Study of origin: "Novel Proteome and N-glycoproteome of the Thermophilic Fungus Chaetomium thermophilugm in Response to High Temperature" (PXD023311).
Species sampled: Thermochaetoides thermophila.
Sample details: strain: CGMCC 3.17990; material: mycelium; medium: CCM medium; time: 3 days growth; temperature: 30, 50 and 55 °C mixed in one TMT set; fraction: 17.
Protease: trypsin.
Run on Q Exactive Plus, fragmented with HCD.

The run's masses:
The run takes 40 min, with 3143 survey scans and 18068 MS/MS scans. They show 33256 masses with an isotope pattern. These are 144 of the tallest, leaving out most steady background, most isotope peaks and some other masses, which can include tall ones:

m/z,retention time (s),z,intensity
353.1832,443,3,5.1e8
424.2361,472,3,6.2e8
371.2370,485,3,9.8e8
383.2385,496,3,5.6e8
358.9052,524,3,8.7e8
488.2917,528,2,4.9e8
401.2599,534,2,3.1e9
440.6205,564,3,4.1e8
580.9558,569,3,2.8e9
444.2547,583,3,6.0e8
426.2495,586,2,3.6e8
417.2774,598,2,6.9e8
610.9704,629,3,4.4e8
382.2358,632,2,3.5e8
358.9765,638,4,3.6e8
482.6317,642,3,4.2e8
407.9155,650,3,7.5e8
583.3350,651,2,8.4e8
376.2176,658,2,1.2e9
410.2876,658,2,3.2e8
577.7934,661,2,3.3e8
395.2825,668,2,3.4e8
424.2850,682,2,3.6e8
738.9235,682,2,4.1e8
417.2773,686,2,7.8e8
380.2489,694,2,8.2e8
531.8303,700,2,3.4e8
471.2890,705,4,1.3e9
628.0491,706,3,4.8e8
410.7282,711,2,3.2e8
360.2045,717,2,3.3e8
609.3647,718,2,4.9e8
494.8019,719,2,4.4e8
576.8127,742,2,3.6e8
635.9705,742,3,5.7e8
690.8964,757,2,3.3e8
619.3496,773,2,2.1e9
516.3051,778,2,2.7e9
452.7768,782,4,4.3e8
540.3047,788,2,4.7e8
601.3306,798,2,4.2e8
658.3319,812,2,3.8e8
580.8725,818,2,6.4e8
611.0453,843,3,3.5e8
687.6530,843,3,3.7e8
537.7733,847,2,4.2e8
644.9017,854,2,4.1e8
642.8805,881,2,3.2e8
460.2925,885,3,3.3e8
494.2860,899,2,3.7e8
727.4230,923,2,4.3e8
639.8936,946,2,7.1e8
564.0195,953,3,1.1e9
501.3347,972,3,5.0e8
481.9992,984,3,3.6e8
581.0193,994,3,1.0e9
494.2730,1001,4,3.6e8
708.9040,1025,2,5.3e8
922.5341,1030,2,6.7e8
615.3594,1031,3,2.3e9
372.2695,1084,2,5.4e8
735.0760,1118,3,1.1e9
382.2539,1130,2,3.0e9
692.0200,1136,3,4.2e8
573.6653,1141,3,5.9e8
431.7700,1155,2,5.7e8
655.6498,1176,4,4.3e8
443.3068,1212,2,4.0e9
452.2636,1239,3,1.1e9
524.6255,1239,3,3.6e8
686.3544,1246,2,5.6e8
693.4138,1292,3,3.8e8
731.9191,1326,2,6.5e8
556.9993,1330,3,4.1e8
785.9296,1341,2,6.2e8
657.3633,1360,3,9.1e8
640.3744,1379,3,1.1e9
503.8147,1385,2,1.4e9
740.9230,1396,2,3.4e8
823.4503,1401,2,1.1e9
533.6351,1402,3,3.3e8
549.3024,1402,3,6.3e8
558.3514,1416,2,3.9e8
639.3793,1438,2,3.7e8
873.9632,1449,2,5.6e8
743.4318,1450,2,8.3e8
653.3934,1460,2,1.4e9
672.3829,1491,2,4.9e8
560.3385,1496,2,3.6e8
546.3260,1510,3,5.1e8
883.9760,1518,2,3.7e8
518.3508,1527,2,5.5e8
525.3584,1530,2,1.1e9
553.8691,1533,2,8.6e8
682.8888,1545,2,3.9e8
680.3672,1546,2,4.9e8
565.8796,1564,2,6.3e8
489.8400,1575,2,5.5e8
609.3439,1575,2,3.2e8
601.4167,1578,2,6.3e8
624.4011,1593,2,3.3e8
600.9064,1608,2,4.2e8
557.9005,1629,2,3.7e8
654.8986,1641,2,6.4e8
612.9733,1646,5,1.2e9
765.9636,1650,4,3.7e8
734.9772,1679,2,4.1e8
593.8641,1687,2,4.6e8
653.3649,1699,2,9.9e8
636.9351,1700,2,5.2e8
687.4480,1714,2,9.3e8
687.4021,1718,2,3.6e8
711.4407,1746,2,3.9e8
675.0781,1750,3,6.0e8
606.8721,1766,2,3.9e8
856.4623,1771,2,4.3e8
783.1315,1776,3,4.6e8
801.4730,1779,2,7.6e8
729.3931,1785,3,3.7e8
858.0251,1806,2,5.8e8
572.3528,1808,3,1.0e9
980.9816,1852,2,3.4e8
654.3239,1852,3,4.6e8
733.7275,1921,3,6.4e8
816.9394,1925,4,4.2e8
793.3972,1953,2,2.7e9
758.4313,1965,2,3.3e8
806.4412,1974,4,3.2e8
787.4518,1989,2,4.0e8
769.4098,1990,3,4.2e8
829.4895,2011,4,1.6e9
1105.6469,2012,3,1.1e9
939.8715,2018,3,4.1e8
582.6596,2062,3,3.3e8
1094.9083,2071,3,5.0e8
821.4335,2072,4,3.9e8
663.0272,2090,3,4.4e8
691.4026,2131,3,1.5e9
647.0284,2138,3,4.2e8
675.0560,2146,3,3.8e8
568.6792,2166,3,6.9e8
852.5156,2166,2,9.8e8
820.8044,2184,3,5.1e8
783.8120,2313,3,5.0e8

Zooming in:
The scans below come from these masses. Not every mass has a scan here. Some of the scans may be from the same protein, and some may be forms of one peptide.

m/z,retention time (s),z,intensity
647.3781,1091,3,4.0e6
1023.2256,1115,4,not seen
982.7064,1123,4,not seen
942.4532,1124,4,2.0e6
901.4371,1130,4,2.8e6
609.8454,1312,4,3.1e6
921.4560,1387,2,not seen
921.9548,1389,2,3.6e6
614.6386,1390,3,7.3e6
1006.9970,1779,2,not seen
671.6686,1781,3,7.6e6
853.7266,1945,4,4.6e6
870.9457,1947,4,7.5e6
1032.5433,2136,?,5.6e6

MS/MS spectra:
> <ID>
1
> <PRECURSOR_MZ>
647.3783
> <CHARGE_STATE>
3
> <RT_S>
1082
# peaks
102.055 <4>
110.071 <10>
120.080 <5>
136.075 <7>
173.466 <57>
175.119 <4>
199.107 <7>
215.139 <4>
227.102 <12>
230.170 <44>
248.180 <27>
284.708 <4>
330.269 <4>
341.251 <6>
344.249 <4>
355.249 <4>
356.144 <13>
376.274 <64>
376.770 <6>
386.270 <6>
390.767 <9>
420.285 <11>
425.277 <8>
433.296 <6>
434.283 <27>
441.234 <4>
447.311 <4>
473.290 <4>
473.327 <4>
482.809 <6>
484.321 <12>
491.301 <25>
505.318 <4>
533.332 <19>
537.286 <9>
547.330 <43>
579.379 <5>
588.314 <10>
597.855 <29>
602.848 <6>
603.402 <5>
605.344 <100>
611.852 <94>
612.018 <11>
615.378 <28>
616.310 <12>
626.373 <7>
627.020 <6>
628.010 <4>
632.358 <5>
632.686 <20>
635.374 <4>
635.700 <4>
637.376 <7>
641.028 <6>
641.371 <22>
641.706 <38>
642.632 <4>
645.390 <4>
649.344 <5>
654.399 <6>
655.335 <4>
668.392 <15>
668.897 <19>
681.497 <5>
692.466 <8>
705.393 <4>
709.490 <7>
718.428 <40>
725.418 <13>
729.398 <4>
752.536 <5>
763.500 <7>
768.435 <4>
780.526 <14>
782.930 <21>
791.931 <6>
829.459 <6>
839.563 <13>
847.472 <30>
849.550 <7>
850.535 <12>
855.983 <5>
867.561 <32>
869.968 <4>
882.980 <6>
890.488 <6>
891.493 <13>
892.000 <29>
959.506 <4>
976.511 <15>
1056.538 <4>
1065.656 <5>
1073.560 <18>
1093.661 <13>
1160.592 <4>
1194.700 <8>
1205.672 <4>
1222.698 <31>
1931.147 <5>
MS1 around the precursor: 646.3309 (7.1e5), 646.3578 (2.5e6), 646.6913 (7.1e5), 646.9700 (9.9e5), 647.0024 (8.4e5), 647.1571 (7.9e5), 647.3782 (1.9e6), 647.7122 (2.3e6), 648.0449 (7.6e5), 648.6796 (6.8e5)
Possible peptides:
* [TMT6plex]-RPLLASPEEINDK[TMT6plex] [0.99]
Protein: Pseudouridylate synthase-like protein (CTHT_0004770, G0RXY9, Chaetomium thermophilum)
Ions assigned:
102.055: immonium E
199.107: internal-PE-CO
227.102: internal-PE
230.170: tag ion
355.249: b4++
356.144: internal-PEE
376.274: y1+
386.270: b1+
390.767: b5++
425.277: b6-H2O++
434.283: b6++
473.290: y2-H2O+
482.809: b7++
491.301: y2+
537.286: y7++
547.330: b8++
579.379: b3-NH3+
588.314: y3-NH3+
602.848: b9-H2O++
605.344: y3+
611.852: b9++
641.371: precursor-H2O+++
641.706: precursor-NH3+++
668.392: b10++
668.897: b10++ isotope
681.497: a4+
692.466: b4-NH3+
709.490: b4+
718.428: y4+
725.418: b11++
729.398: y11++
752.536: a5+
763.500: b5-NH3+
780.526: b5+
782.930: b12++
829.459: y5-H2O+
839.563: a6+
847.472: y5+
849.550: b6-H2O+
850.535: b6-NH3+
867.561: b6+
976.511: y6+
1056.538: y7-NH3+
1065.656: a8+
1073.560: y7+
1093.661: b8+
1160.592: y8+
1194.700: a9+
1205.672: b9-NH3+
1222.698: b9+

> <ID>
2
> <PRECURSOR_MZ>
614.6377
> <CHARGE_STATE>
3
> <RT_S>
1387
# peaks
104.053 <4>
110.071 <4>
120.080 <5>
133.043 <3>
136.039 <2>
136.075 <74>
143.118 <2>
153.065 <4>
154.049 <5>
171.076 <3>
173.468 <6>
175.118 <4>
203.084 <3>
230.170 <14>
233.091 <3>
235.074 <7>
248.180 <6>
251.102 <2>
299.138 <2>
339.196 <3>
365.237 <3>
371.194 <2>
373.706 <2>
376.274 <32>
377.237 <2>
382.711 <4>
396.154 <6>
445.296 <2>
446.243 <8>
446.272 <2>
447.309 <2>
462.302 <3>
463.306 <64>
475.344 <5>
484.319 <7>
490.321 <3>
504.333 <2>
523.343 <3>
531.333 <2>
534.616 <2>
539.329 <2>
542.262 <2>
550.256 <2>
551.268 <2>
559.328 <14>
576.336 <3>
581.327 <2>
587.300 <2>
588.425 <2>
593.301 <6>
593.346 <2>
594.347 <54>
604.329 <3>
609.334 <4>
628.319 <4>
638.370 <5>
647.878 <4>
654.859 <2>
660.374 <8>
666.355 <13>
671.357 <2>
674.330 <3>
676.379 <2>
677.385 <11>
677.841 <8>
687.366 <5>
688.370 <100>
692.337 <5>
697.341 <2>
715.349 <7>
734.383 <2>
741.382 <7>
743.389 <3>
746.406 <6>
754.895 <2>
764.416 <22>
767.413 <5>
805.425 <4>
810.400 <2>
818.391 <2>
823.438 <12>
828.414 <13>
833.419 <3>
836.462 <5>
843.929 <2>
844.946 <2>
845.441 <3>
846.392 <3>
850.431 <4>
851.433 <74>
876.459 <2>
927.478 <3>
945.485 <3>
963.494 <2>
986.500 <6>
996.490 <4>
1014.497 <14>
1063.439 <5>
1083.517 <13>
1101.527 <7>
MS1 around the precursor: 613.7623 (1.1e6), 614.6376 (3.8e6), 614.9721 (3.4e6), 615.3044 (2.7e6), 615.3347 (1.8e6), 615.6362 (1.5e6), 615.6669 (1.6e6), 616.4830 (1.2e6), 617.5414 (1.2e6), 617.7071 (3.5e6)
Possible peptides:
* [TMT6plex]-SELEYYSM[Oxidation]MSK[TMT6plex] [0.99]
Protein: 60S ribosomal protein l30-like protein (CTHT_0063820, G0SEI0, Chaetomium thermophilum)
Ions assigned:
104.053: immonium M
136.075: immonium Y
230.170: tag ion
233.091: internal-YS-H2O
235.074: internal-SM[Oxidation]
251.102: internal-YS
339.196: y4-CH4SO++
371.194: y4++
376.274: y1+
445.296: y2-H2O+
446.243: b2+
463.306: y2+
531.333: a3+
559.328: b3+
576.336: y3-H2O+
594.347: y3+
660.374: a4+
677.385: y4-CH4SO+
688.370: b4+
741.382: y4+
764.416: y5-CH4SO+
810.400: y5-H2O+
823.438: a5+
828.414: y5+
833.419: b5-H2O+
851.433: b5+
927.478: y6-CH4SO+
986.500: a6+
996.490: b6-H2O+
1014.497: b6+
1083.517: b7-H2O+
1101.527: b7+

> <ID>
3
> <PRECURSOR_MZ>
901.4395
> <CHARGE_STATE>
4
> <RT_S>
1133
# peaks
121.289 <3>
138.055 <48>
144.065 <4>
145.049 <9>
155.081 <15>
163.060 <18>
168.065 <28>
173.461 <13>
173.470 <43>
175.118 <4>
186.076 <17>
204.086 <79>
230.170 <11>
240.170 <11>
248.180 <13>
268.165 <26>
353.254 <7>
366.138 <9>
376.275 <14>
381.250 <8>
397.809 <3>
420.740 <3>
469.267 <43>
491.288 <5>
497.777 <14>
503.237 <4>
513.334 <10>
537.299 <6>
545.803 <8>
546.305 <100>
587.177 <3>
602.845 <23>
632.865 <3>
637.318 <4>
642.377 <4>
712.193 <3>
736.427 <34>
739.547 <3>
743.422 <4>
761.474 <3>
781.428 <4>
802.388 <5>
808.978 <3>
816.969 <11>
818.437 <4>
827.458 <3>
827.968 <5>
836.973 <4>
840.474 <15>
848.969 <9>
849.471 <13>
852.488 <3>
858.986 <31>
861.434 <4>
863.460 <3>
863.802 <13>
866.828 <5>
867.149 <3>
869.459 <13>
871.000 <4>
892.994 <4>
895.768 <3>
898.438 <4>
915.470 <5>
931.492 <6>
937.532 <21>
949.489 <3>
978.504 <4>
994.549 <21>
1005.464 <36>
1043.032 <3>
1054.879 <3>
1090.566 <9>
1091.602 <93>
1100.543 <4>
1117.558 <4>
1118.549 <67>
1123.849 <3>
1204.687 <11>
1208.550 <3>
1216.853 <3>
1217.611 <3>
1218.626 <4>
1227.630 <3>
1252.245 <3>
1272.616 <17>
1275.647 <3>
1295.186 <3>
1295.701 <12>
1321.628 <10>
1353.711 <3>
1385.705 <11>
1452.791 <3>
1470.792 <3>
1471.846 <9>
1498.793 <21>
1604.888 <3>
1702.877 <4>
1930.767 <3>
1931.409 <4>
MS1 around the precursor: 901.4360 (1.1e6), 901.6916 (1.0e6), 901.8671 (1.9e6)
Possible peptides:
* [TMT6plex]-GN[Glycan:HexNAc2Hex5]QSGEIPGILPGPPTEHK[TMT6plex] [0.90]
Protein: Mannan endo-1,6-alpha-mannosidase (CTHT_0020800, G0S3F2, Chaetomium thermophilum)
Ions assigned:
138.055: ox HexNAc fragment
144.065: ox HexNAc fragment
155.081: internal-PG
168.065: ox HexNAc-2H2O
186.076: ox HexNAc-H2O
204.086: ox HexNAc
230.170: tag ion
268.165: internal-IPG
366.138: ox HexHexNAc
376.275: y1+
381.250: internal-IPGI
420.740: y5++
469.267: y6++
491.288: y12+++
497.777: y7++
513.334: y2+
537.299: y8-H2O++
546.305: y8++
602.845: y9++
642.377: y3+
736.427: y12++
743.422: y4+
802.388: b6+
840.474: y5+
848.969: y14-NH3++
849.471: y14-NH3++ isotope
863.802: Y1+++
898.438: b7-NH3+
915.470: b7+
931.492: Y2+++
937.532: y6+
994.549: y7+
1091.602: y8+
1204.687: y9+
1295.186: Y1++
1295.701: b11+
1471.846: y12+

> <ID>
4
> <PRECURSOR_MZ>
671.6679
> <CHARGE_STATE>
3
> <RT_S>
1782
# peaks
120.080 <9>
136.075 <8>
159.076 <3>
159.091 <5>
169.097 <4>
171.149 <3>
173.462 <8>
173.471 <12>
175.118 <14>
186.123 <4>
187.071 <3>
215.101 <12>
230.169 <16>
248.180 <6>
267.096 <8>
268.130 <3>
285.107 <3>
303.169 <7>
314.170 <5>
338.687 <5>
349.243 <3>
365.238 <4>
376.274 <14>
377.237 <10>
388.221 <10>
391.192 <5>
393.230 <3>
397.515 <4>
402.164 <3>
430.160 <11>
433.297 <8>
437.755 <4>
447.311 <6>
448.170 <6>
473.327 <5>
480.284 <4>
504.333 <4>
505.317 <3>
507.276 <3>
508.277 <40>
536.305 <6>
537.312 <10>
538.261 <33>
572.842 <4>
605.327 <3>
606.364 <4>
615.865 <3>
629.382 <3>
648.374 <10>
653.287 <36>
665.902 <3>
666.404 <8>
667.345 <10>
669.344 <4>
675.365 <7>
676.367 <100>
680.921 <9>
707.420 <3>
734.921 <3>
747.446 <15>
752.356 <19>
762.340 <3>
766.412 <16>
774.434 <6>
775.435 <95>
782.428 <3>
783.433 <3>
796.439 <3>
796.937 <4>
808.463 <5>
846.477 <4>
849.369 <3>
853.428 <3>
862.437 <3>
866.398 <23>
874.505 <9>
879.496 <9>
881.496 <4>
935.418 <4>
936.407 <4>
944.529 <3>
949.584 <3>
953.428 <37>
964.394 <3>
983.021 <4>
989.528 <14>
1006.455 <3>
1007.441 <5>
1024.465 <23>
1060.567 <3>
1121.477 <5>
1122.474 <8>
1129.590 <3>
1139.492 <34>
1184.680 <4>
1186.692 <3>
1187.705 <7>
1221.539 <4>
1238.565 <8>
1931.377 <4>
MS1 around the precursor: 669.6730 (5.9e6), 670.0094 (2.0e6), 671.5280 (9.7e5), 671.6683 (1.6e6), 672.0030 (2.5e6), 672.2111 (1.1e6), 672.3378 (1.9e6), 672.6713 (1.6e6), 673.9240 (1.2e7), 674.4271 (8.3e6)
Possible peptides:
* [TMT6plex]-FMPAVVDASNVDFSER [0.99]
Protein: Uncharacterized protein (CTHT_0056830, G0SCD5, Chaetomium thermophilum)
Ions assigned:
120.080: immonium F
159.076: internal-AS
169.097: internal-PA
175.118: y1+
187.071: internal-DA
215.101: internal-VD
230.169: tag ion
314.170: internal-VVD
349.243: a1+
377.237: b1+
391.192: y3+
480.284: a2+
508.277: b2+
538.261: y4+
605.327: b3+
648.374: a4+
653.287: y5+
676.367: b4+
752.356: y6+
775.435: b5+
849.369: y7-NH3+
866.398: y7+
874.505: b6+
935.418: y8-H2O+
936.407: y8-NH3+
953.428: y8+
989.528: b7+
1006.455: y9-H2O+
1007.441: y9-NH3+
1024.465: y9+
1060.567: b8+
1121.477: y10-H2O+
1122.474: y10-NH3+
1129.590: b9-H2O+
1139.492: y10+
1221.539: y11-NH3+
1238.565: y11+

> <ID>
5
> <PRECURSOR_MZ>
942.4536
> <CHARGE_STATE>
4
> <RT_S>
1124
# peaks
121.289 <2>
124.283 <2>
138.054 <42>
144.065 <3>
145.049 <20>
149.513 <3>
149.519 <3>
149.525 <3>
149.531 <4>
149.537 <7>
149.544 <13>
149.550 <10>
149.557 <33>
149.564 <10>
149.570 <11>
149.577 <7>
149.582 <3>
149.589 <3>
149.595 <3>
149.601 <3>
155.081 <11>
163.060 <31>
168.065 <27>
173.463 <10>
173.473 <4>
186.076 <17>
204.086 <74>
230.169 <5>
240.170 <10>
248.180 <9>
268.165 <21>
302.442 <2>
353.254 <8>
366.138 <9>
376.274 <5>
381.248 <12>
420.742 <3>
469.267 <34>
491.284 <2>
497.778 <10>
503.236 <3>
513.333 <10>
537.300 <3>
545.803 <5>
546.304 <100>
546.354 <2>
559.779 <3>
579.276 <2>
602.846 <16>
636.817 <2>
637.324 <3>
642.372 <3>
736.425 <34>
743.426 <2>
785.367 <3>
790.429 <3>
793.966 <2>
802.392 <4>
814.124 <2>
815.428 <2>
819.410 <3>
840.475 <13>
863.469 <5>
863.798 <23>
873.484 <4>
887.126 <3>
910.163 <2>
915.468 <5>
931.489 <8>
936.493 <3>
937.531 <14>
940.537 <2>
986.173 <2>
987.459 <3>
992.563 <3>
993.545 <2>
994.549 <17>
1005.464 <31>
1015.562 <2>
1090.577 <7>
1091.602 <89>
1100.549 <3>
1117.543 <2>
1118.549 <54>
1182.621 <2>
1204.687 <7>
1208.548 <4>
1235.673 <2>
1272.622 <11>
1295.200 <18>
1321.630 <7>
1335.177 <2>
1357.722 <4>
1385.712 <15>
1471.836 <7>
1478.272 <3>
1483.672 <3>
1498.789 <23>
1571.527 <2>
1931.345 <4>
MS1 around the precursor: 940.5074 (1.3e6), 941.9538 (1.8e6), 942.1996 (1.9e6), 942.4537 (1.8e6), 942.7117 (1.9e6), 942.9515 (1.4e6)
Possible peptides:
* [TMT6plex]-GN[Glycan:HexNAc2Hex6]QSGEIPGILPGPPTEHK[TMT6plex] isolated at M+2 [0.90]
Protein: Mannan endo-1,6-alpha-mannosidase (CTHT_0020800, G0S3F2, Chaetomium thermophilum)
Ions assigned:
138.054: ox HexNAc fragment
144.065: ox HexNAc fragment
155.081: internal-PG
168.065: ox HexNAc-2H2O
186.076: ox HexNAc-H2O
204.086: ox HexNAc
230.169: tag ion
268.165: internal-IPG
366.138: ox HexHexNAc
376.274: y1+
381.248: internal-IPGI
420.742: y5++
469.267: y6++
491.284: y12+++
497.778: y7++
513.333: y2+
537.300: y8-H2O++
546.304: y8++
579.276: internal-PGPPTE
602.846: y9++
642.372: y3+
736.425: y12++
743.426: y4+
785.367: b6-NH3+
802.392: b6+
840.475: y5+
863.798: Y1+++
915.468: b7+
931.489: Y2+++
937.531: y6+
993.545: y17++
994.549: y7+
1091.602: y8+
1182.621: b10+
1204.687: y9+
1295.200: Y1++
1471.836: y12+

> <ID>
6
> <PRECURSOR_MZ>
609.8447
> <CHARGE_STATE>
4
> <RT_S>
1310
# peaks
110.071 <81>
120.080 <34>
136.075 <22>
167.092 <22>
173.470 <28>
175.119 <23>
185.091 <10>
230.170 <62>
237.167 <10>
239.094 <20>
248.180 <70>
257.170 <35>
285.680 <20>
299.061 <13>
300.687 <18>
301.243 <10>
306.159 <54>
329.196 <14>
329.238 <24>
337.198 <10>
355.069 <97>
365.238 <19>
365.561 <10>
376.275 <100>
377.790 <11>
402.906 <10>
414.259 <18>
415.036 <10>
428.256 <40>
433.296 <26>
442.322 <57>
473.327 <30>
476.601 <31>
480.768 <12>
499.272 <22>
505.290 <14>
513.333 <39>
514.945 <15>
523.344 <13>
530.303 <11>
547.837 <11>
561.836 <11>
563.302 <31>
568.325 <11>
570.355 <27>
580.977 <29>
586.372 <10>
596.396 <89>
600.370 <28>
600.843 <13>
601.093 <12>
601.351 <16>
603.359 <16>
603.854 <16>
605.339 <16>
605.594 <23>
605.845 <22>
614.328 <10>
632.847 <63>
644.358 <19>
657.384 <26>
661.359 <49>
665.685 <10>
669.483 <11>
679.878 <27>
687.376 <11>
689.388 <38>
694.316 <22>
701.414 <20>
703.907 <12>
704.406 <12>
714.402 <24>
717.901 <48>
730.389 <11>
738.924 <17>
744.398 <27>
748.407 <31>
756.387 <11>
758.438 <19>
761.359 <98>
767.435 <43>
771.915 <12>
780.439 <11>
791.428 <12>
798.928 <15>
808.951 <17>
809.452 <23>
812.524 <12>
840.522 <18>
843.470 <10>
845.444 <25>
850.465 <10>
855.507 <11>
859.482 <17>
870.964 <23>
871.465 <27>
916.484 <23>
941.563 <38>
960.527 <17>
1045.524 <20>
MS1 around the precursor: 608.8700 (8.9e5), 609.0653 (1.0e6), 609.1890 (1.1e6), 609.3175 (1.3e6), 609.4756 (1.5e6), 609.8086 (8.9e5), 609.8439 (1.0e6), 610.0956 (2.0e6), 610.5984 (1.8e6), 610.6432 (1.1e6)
Possible peptides:
* [TMT6plex]-VLPGPFTHADIVTTTSH[Carbamidomethyl]K[TMT6plex] [0.60]
Protein: Serine hydroxymethyltransferase (CTHT_0047070, G0S9T2, Chaetomium thermophilum), if the peptide is right
Ions assigned:
110.071: immonium H
120.080: immonium F
230.170: tag ion
285.680: y2++
301.243: a1+
329.196: y3++
329.238: b1+
376.275: y1+
442.322: b2+
480.768: y6++
499.272: y11+++
530.303: y7++
570.355: y2+
596.396: b4+
605.339: precursor-H2O++++
605.594: precursor-NH3++++
605.845: precursor-NH3++++ isotope
614.328: y14+++
632.847: b10++
644.358: y9++
657.384: y3+
665.685: y16+++
679.878: y10++
689.388: b11++
738.924: b12++
748.407: y11++
758.438: y4+
780.439: b13-H2O++
798.928: y12++
812.524: a6+
840.522: b6+
859.482: y5+
941.563: b7+
960.527: y6+

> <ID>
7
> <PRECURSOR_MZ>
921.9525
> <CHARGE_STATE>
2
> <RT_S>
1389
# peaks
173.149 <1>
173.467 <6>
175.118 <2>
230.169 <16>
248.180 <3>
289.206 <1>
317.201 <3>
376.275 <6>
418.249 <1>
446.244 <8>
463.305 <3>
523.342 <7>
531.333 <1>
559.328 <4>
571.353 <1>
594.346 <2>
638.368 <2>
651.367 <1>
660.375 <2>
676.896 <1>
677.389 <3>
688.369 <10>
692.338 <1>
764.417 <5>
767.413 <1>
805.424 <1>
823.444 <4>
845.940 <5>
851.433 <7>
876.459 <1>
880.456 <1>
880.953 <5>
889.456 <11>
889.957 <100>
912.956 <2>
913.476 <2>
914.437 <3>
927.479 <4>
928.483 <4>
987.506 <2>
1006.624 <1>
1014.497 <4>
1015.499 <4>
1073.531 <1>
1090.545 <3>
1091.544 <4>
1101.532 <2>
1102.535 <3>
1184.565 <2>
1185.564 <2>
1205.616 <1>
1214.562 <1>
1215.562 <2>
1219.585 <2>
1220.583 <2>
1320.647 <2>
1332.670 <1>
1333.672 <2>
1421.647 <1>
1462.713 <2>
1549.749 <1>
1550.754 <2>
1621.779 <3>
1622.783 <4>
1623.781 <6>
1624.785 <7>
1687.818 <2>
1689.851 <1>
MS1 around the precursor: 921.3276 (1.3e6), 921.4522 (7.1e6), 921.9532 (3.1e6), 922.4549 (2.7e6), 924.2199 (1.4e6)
Possible peptides:
* [TMT6plex]-SELEYYSM[Oxidation]MSK[TMT6plex] isolated at M+1 [0.85]
* [TMT6plex]-SELEYYSMM[Oxidation]SK[TMT6plex] isolated at M+1 [0.15]
The fragments leave the site open.
Protein: 60S ribosomal protein l30-like protein (CTHT_0063820, G0SEI0, Chaetomium thermophilum)
Ions assigned (best match):
230.169: tag ion
289.206: a1+
317.201: b1+
376.275: y1+
418.249: a2+
446.244: b2+
463.305: y2+
531.333: a3+
559.328: b3+
594.346: y3+
660.375: a4+
677.389: y4-CH4SO+
688.369: b4+
764.417: y5-CH4SO+
851.433: b5+
889.456: precursor-CH4SO++
889.957: precursor-CH4SO++ isotope
927.479: y6-CH4SO+
928.483: y6-CH4SO+ isotope
1014.497: b6+
1015.499: b6+ isotope
1073.531: a7+
1090.545: y7-CH4SO+
1091.544: y7-CH4SO+ isotope
1101.532: b7+
1102.535: b7+ isotope
1184.565: b8-CH4SO+
1185.564: b8-CH4SO+ isotope
1219.585: y8-CH4SO+
1220.583: y8-CH4SO+ isotope
1332.670: y9-CH4SO+
1333.672: y9-CH4SO+ isotope

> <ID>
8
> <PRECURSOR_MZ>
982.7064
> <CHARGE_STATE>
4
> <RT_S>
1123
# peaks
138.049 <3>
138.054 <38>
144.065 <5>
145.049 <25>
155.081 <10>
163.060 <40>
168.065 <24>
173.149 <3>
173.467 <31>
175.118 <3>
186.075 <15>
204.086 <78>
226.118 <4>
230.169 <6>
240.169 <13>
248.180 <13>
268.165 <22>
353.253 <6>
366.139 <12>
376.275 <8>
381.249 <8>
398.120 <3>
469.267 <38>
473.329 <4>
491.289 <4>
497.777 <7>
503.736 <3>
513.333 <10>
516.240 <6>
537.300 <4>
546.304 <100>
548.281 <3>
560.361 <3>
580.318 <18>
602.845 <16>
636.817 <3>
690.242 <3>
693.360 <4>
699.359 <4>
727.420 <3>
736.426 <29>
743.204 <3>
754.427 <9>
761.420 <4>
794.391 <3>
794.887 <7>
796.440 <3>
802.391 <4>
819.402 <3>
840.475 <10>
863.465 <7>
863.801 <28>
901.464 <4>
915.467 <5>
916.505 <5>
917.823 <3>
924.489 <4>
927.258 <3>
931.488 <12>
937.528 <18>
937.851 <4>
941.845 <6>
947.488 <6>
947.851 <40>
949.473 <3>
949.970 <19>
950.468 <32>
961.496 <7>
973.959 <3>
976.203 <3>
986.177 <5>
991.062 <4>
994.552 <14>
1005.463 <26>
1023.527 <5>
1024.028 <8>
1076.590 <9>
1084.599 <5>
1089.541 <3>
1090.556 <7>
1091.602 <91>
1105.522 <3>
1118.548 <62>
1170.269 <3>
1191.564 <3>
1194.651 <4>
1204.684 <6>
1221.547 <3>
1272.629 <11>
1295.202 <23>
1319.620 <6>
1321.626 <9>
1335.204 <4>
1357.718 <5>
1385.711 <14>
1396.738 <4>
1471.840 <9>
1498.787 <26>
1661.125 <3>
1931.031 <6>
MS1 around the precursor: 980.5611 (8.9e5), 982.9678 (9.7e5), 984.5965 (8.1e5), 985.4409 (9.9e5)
Possible peptides:
* [TMT6plex]-GNQSGEIPGILPGPPTEHK[TMT6plex] carrying about 1540 Da of N-glycan of unsettled composition, taking the precursor as the M+1 isotope peak [0.90]
Protein: Mannan endo-1,6-alpha-mannosidase (CTHT_0020800, G0S3F2, Chaetomium thermophilum)
Ions assigned:
138.054: ox HexNAc fragment
144.065: ox HexNAc fragment
155.081: internal-PG
168.065: ox HexNAc-2H2O
186.075: ox HexNAc-H2O
204.086: ox HexNAc
230.169: tag ion
268.165: internal-IPG
366.139: ox HexHexNAc
376.275: y1+
381.249: internal-IPGI
469.267: y6++
491.289: y12+++
497.777: y7++
513.333: y2+
537.300: y8-H2O++
546.304: y8++
602.845: y9++
727.420: y12-H2O++
736.426: y12++
802.391: b6+
840.475: y5+
863.801: Y1+++
915.467: b7+
931.488: Y2+++
937.528: y6+
994.552: y7+
1091.602: y8+
1204.684: y9+
1295.202: Y1++
1396.738: Y2++
1471.840: y12+

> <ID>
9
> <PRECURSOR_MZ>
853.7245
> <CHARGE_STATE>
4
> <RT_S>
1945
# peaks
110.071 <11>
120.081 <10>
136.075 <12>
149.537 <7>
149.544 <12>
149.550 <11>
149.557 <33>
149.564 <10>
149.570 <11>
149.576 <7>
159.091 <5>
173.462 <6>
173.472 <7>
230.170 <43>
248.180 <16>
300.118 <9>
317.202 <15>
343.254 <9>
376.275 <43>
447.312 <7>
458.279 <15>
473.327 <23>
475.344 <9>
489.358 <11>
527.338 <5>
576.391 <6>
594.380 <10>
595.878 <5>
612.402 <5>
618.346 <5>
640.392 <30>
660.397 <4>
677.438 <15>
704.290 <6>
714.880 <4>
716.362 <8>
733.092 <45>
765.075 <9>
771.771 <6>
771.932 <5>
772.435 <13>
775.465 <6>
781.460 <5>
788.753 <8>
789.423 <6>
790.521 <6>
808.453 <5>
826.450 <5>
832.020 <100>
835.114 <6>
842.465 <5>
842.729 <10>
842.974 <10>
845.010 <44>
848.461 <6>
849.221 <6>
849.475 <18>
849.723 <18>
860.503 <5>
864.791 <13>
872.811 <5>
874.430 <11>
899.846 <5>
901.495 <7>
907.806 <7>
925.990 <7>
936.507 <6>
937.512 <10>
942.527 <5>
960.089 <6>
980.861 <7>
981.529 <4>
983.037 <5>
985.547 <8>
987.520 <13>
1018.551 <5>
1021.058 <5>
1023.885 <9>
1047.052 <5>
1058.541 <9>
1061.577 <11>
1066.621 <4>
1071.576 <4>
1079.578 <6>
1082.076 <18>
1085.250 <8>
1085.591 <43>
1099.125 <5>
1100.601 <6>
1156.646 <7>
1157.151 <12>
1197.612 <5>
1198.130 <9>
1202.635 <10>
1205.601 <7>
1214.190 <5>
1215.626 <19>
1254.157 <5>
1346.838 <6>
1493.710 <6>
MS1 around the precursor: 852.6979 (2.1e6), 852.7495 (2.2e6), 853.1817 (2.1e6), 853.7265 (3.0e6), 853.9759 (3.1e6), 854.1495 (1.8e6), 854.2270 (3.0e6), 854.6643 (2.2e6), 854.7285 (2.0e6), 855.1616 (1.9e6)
Possible peptides:
* [TMT6plex]-LN[Deamidated]EETGLIDYDK[TMT6plex]LEETALLYRPK[TMT6plex] [0.99]
Protein: Serine hydroxymethyltransferase (CTHT_0047070, G0S9T2, Chaetomium thermophilum)
Ions assigned:
136.075: immonium Y
230.170: tag ion
343.254: b1+
376.275: y1+
458.279: b2+
473.327: y2+
595.878: y8++
612.402: y3-NH3+
640.392: y12+++
660.397: y9++
716.362: b4+
733.092: y14+++
775.465: y4-NH3+
781.460: y11++
849.221: precursor-H2O++++
849.475: precursor-NH3++++
849.723: precursor-NH3++++ isotope
874.430: b6+
925.990: b12++
942.527: y20+++
960.089: y12++
985.547: y21+++
987.520: b7+
1023.885: y22+++
1047.052: b14++
1099.125: y14++
1100.601: b8+
1156.646: y15++
1157.151: y15++ isotope
1197.612: b17++
1215.626: b9+
1254.157: b18++
1493.710: b11+

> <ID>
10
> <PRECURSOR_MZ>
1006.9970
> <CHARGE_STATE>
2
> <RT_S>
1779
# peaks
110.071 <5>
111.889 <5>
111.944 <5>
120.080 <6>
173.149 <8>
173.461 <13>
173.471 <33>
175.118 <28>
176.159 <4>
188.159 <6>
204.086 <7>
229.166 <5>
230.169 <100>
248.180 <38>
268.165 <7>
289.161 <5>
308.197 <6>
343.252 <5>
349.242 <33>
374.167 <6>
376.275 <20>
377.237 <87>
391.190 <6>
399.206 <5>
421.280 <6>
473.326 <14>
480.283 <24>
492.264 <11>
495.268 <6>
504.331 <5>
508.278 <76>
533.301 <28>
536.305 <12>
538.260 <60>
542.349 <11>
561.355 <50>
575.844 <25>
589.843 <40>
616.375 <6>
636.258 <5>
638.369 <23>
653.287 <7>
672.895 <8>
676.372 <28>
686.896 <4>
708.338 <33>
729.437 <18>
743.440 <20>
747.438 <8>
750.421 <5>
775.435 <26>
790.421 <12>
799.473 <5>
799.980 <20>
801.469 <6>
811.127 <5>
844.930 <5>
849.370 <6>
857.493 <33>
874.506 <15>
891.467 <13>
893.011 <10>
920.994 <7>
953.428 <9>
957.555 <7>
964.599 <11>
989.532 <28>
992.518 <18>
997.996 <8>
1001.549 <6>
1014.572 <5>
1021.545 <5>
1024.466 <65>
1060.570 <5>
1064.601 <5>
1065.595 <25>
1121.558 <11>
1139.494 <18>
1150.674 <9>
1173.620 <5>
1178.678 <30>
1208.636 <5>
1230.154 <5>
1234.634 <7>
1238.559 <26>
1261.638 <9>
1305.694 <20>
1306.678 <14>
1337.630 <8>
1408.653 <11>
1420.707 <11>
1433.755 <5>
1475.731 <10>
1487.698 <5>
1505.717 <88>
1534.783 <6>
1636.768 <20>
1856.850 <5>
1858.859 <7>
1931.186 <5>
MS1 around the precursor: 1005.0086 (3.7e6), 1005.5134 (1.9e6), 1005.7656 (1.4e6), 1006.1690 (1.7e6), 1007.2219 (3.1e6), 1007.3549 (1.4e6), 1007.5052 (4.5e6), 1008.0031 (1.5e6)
Same neutral mass as scan 4, at another charge and at about the same time. Recurring here: scan 4's y1+, y3+, y4+, y5+, y8+, y9+, y10+ and y11+.
Possible peptides:
* [TMT6plex]-FMPAVVDASNVDFSER [0.99]
Protein: Uncharacterized protein (CTHT_0056830, G0SCD5, Chaetomium thermophilum)
Ions assigned:
120.080: immonium F
175.118: y1+
230.169: tag ion
268.165: internal-PAV
349.242: a1+
374.167: y3-NH3+
377.237: b1+
391.190: y3+
399.206: internal-MPAV
480.283: a2+
508.278: b2+
538.260: y4+
636.258: y5-NH3+
653.287: y5+
676.372: b4+
747.438: a5+
775.435: b5+
849.370: y7-NH3+
874.506: b6+
953.428: y8+
989.532: b7+
997.996: precursor-H2O++
1024.466: y9+
1060.570: b8+
1139.494: y10+
1238.559: y11+
1261.638: b10+
1337.630: y12+
1475.731: b12+
1487.698: y14-H2O+
1505.717: y14+
1636.768: y15+

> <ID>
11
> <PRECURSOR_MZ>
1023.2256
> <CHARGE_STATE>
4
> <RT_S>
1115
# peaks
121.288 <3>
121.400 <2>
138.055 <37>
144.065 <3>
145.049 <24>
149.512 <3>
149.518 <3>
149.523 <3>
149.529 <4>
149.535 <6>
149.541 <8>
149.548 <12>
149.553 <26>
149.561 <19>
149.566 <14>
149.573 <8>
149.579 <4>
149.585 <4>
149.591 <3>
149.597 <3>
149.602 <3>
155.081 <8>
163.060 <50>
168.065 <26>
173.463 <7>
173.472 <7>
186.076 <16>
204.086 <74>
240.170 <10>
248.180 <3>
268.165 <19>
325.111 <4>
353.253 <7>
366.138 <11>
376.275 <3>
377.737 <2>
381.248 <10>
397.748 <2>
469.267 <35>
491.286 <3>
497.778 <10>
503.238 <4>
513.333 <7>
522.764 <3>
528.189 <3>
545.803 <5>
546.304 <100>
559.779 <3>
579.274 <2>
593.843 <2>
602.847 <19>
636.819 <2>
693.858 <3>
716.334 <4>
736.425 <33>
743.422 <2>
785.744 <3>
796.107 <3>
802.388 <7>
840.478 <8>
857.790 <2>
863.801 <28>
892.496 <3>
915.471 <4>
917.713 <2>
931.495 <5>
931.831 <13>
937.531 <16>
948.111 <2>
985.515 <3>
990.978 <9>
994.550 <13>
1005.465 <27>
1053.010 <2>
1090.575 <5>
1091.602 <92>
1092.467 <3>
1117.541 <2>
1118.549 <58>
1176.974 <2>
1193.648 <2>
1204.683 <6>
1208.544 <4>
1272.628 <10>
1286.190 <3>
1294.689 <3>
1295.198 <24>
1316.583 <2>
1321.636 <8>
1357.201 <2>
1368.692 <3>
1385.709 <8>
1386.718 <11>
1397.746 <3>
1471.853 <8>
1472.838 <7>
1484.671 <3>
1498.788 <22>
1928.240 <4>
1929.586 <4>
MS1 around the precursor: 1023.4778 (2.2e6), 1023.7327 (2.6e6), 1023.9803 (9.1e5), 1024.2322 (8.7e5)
Possible peptides:
* [TMT6plex]-GN[Glycan:HexNAc2Hex8]QSGEIPGILPGPPTEHK[TMT6plex] isolated at M+1 [0.90]
Protein: Mannan endo-1,6-alpha-mannosidase (CTHT_0020800, G0S3F2, Chaetomium thermophilum)
Ions assigned:
138.055: ox HexNAc fragment
144.065: ox HexNAc fragment
155.081: internal-PG
168.065: ox HexNAc-2H2O
186.076: ox HexNAc-H2O
204.086: ox HexNAc
268.165: internal-IPG
366.138: ox HexHexNAc
376.275: y1+
381.248: internal-IPGI
469.267: y6++
491.286: y12+++
497.778: y7++
513.333: y2+
528.189: ox Hex2HexNAc
546.304: y8++
579.274: internal-PGPPTE
593.843: y9-H2O++
602.847: y9++
736.425: y12++
743.422: y4+
796.107: Y0+++
802.388: b6+
840.478: y5+
863.801: Y1+++
915.471: b7+
931.495: Y2+++
931.831: Y2+++ isotope
937.531: y6+
985.515: Y3+++
994.550: y7+
1091.602: y8+
1193.648: Y0++
1204.683: y9+
1295.198: Y1++
1471.853: y12+

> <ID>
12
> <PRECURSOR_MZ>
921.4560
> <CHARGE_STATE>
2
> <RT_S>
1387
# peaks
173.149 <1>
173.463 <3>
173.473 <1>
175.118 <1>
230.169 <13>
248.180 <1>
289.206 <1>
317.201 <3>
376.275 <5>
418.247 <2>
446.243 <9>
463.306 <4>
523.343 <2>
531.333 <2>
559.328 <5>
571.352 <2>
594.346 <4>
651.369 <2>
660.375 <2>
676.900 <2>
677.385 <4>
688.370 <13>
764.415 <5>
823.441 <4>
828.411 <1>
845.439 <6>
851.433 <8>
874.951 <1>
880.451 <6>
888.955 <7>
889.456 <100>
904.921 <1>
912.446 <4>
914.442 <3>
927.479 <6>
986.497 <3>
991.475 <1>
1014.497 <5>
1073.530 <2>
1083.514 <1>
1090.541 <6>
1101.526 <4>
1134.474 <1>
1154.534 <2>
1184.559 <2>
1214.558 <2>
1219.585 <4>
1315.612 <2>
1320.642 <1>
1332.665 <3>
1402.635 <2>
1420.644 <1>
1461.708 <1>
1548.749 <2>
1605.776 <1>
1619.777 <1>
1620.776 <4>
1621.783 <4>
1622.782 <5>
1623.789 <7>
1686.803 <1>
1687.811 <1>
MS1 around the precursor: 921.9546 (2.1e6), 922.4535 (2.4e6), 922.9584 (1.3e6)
The same neutral mass as scan 2, in a different charge state and at about the same time. The peaks in common include scan 2's b4+, b5+, b6+, b7+, y1+, y2+, y3+ and y5+.
Possible peptides:
* [TMT6plex]-SELEYYSM[Oxidation]MSK[TMT6plex] [0.75]
* [TMT6plex]-SELEYYSMM[Oxidation]SK[TMT6plex] [0.20]
The fragments leave the site open.
Protein: 60S ribosomal protein l30-like protein (CTHT_0063820, G0SEI0, Chaetomium thermophilum)
Ions assigned (best match):
230.169: tag ion
289.206: a1+
317.201: b1+
376.275: y1+
418.247: a2+
446.243: b2+
463.306: y2+
531.333: a3+
559.328: b3+
594.346: y3+
660.375: a4+
677.385: y4-CH4SO+
688.370: b4+
764.415: y5-CH4SO+
823.441: a5+
828.411: y5+
851.433: b5+
889.456: precursor-CH4SO++
912.446: precursor-H2O++
927.479: y6-CH4SO+
986.497: a6+
991.475: y6+
1014.497: b6+
1073.530: a7+
1083.514: b7-H2O+
1090.541: y7-CH4SO+
1101.526: b7+
1154.534: y7+
1184.559: b8-CH4SO+
1219.585: y8-CH4SO+
1315.612: b9-CH4SO+
1332.665: y9-CH4SO+
1402.635: b10-CH4SO+
1461.708: y10-CH4SO+

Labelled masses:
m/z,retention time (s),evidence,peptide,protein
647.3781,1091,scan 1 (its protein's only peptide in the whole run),[TMT6plex]-RPLLASPEEINDK[TMT6plex],Pseudouridylate synthase-like protein (G0RXY9) (rests on one peptide)
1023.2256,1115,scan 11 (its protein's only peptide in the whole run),[TMT6plex]-GN[Glycan:HexNAc2Hex8]QSGEIPGILPGPPTEHK[TMT6plex] isolated at M+1,"Mannan endo-1,6-alpha-mannosidase (G0S3F2) (rests on one peptide)"
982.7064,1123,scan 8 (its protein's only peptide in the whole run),"[TMT6plex]-GNQSGEIPGILPGPPTEHK[TMT6plex] with an N-glycan of about 1540 Da, composition not settled, taking the precursor as the M+1 isotope peak","Mannan endo-1,6-alpha-mannosidase (G0S3F2) (rests on one peptide)"
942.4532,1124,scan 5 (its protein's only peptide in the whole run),[TMT6plex]-GN[Glycan:HexNAc2Hex6]QSGEIPGILPGPPTEHK[TMT6plex] isolated at M+2,"Mannan endo-1,6-alpha-mannosidase (G0S3F2) (rests on one peptide)"
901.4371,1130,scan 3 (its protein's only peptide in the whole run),[TMT6plex]-GN[Glycan:HexNAc2Hex5]QSGEIPGILPGPPTEHK[TMT6plex],"Mannan endo-1,6-alpha-mannosidase (G0S3F2) (rests on one peptide)"
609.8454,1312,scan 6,[TMT6plex]-VLPGPFTHADIVTTTSH[Carbamidomethyl]K[TMT6plex] (uncertain),"Serine hydroxymethyltransferase (G0S9T2), if the peptide is right"
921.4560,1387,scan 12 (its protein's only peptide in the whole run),[TMT6plex]-SELEYYSM[Oxidation]MSK[TMT6plex] (site uncertain),60S ribosomal protein l30-like protein (G0SEI0) (rests on one peptide)
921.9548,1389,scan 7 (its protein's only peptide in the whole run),[TMT6plex]-SELEYYSM[Oxidation]MSK[TMT6plex] isolated at M+1 (site uncertain),60S ribosomal protein l30-like protein (G0SEI0) (rests on one peptide)
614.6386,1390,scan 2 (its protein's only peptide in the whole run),[TMT6plex]-SELEYYSM[Oxidation]MSK[TMT6plex],60S ribosomal protein l30-like protein (G0SEI0) (rests on one peptide)
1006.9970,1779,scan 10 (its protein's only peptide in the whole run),[TMT6plex]-FMPAVVDASNVDFSER,Uncharacterized protein (G0SCD5) (rests on one peptide)
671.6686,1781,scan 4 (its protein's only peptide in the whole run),[TMT6plex]-FMPAVVDASNVDFSER,Uncharacterized protein (G0SCD5) (rests on one peptide)
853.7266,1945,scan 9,[TMT6plex]-LN[Deamidated]EETGLIDYDK[TMT6plex]LEETALLYRPK[TMT6plex],Serine hydroxymethyltransferase (G0S9T2)
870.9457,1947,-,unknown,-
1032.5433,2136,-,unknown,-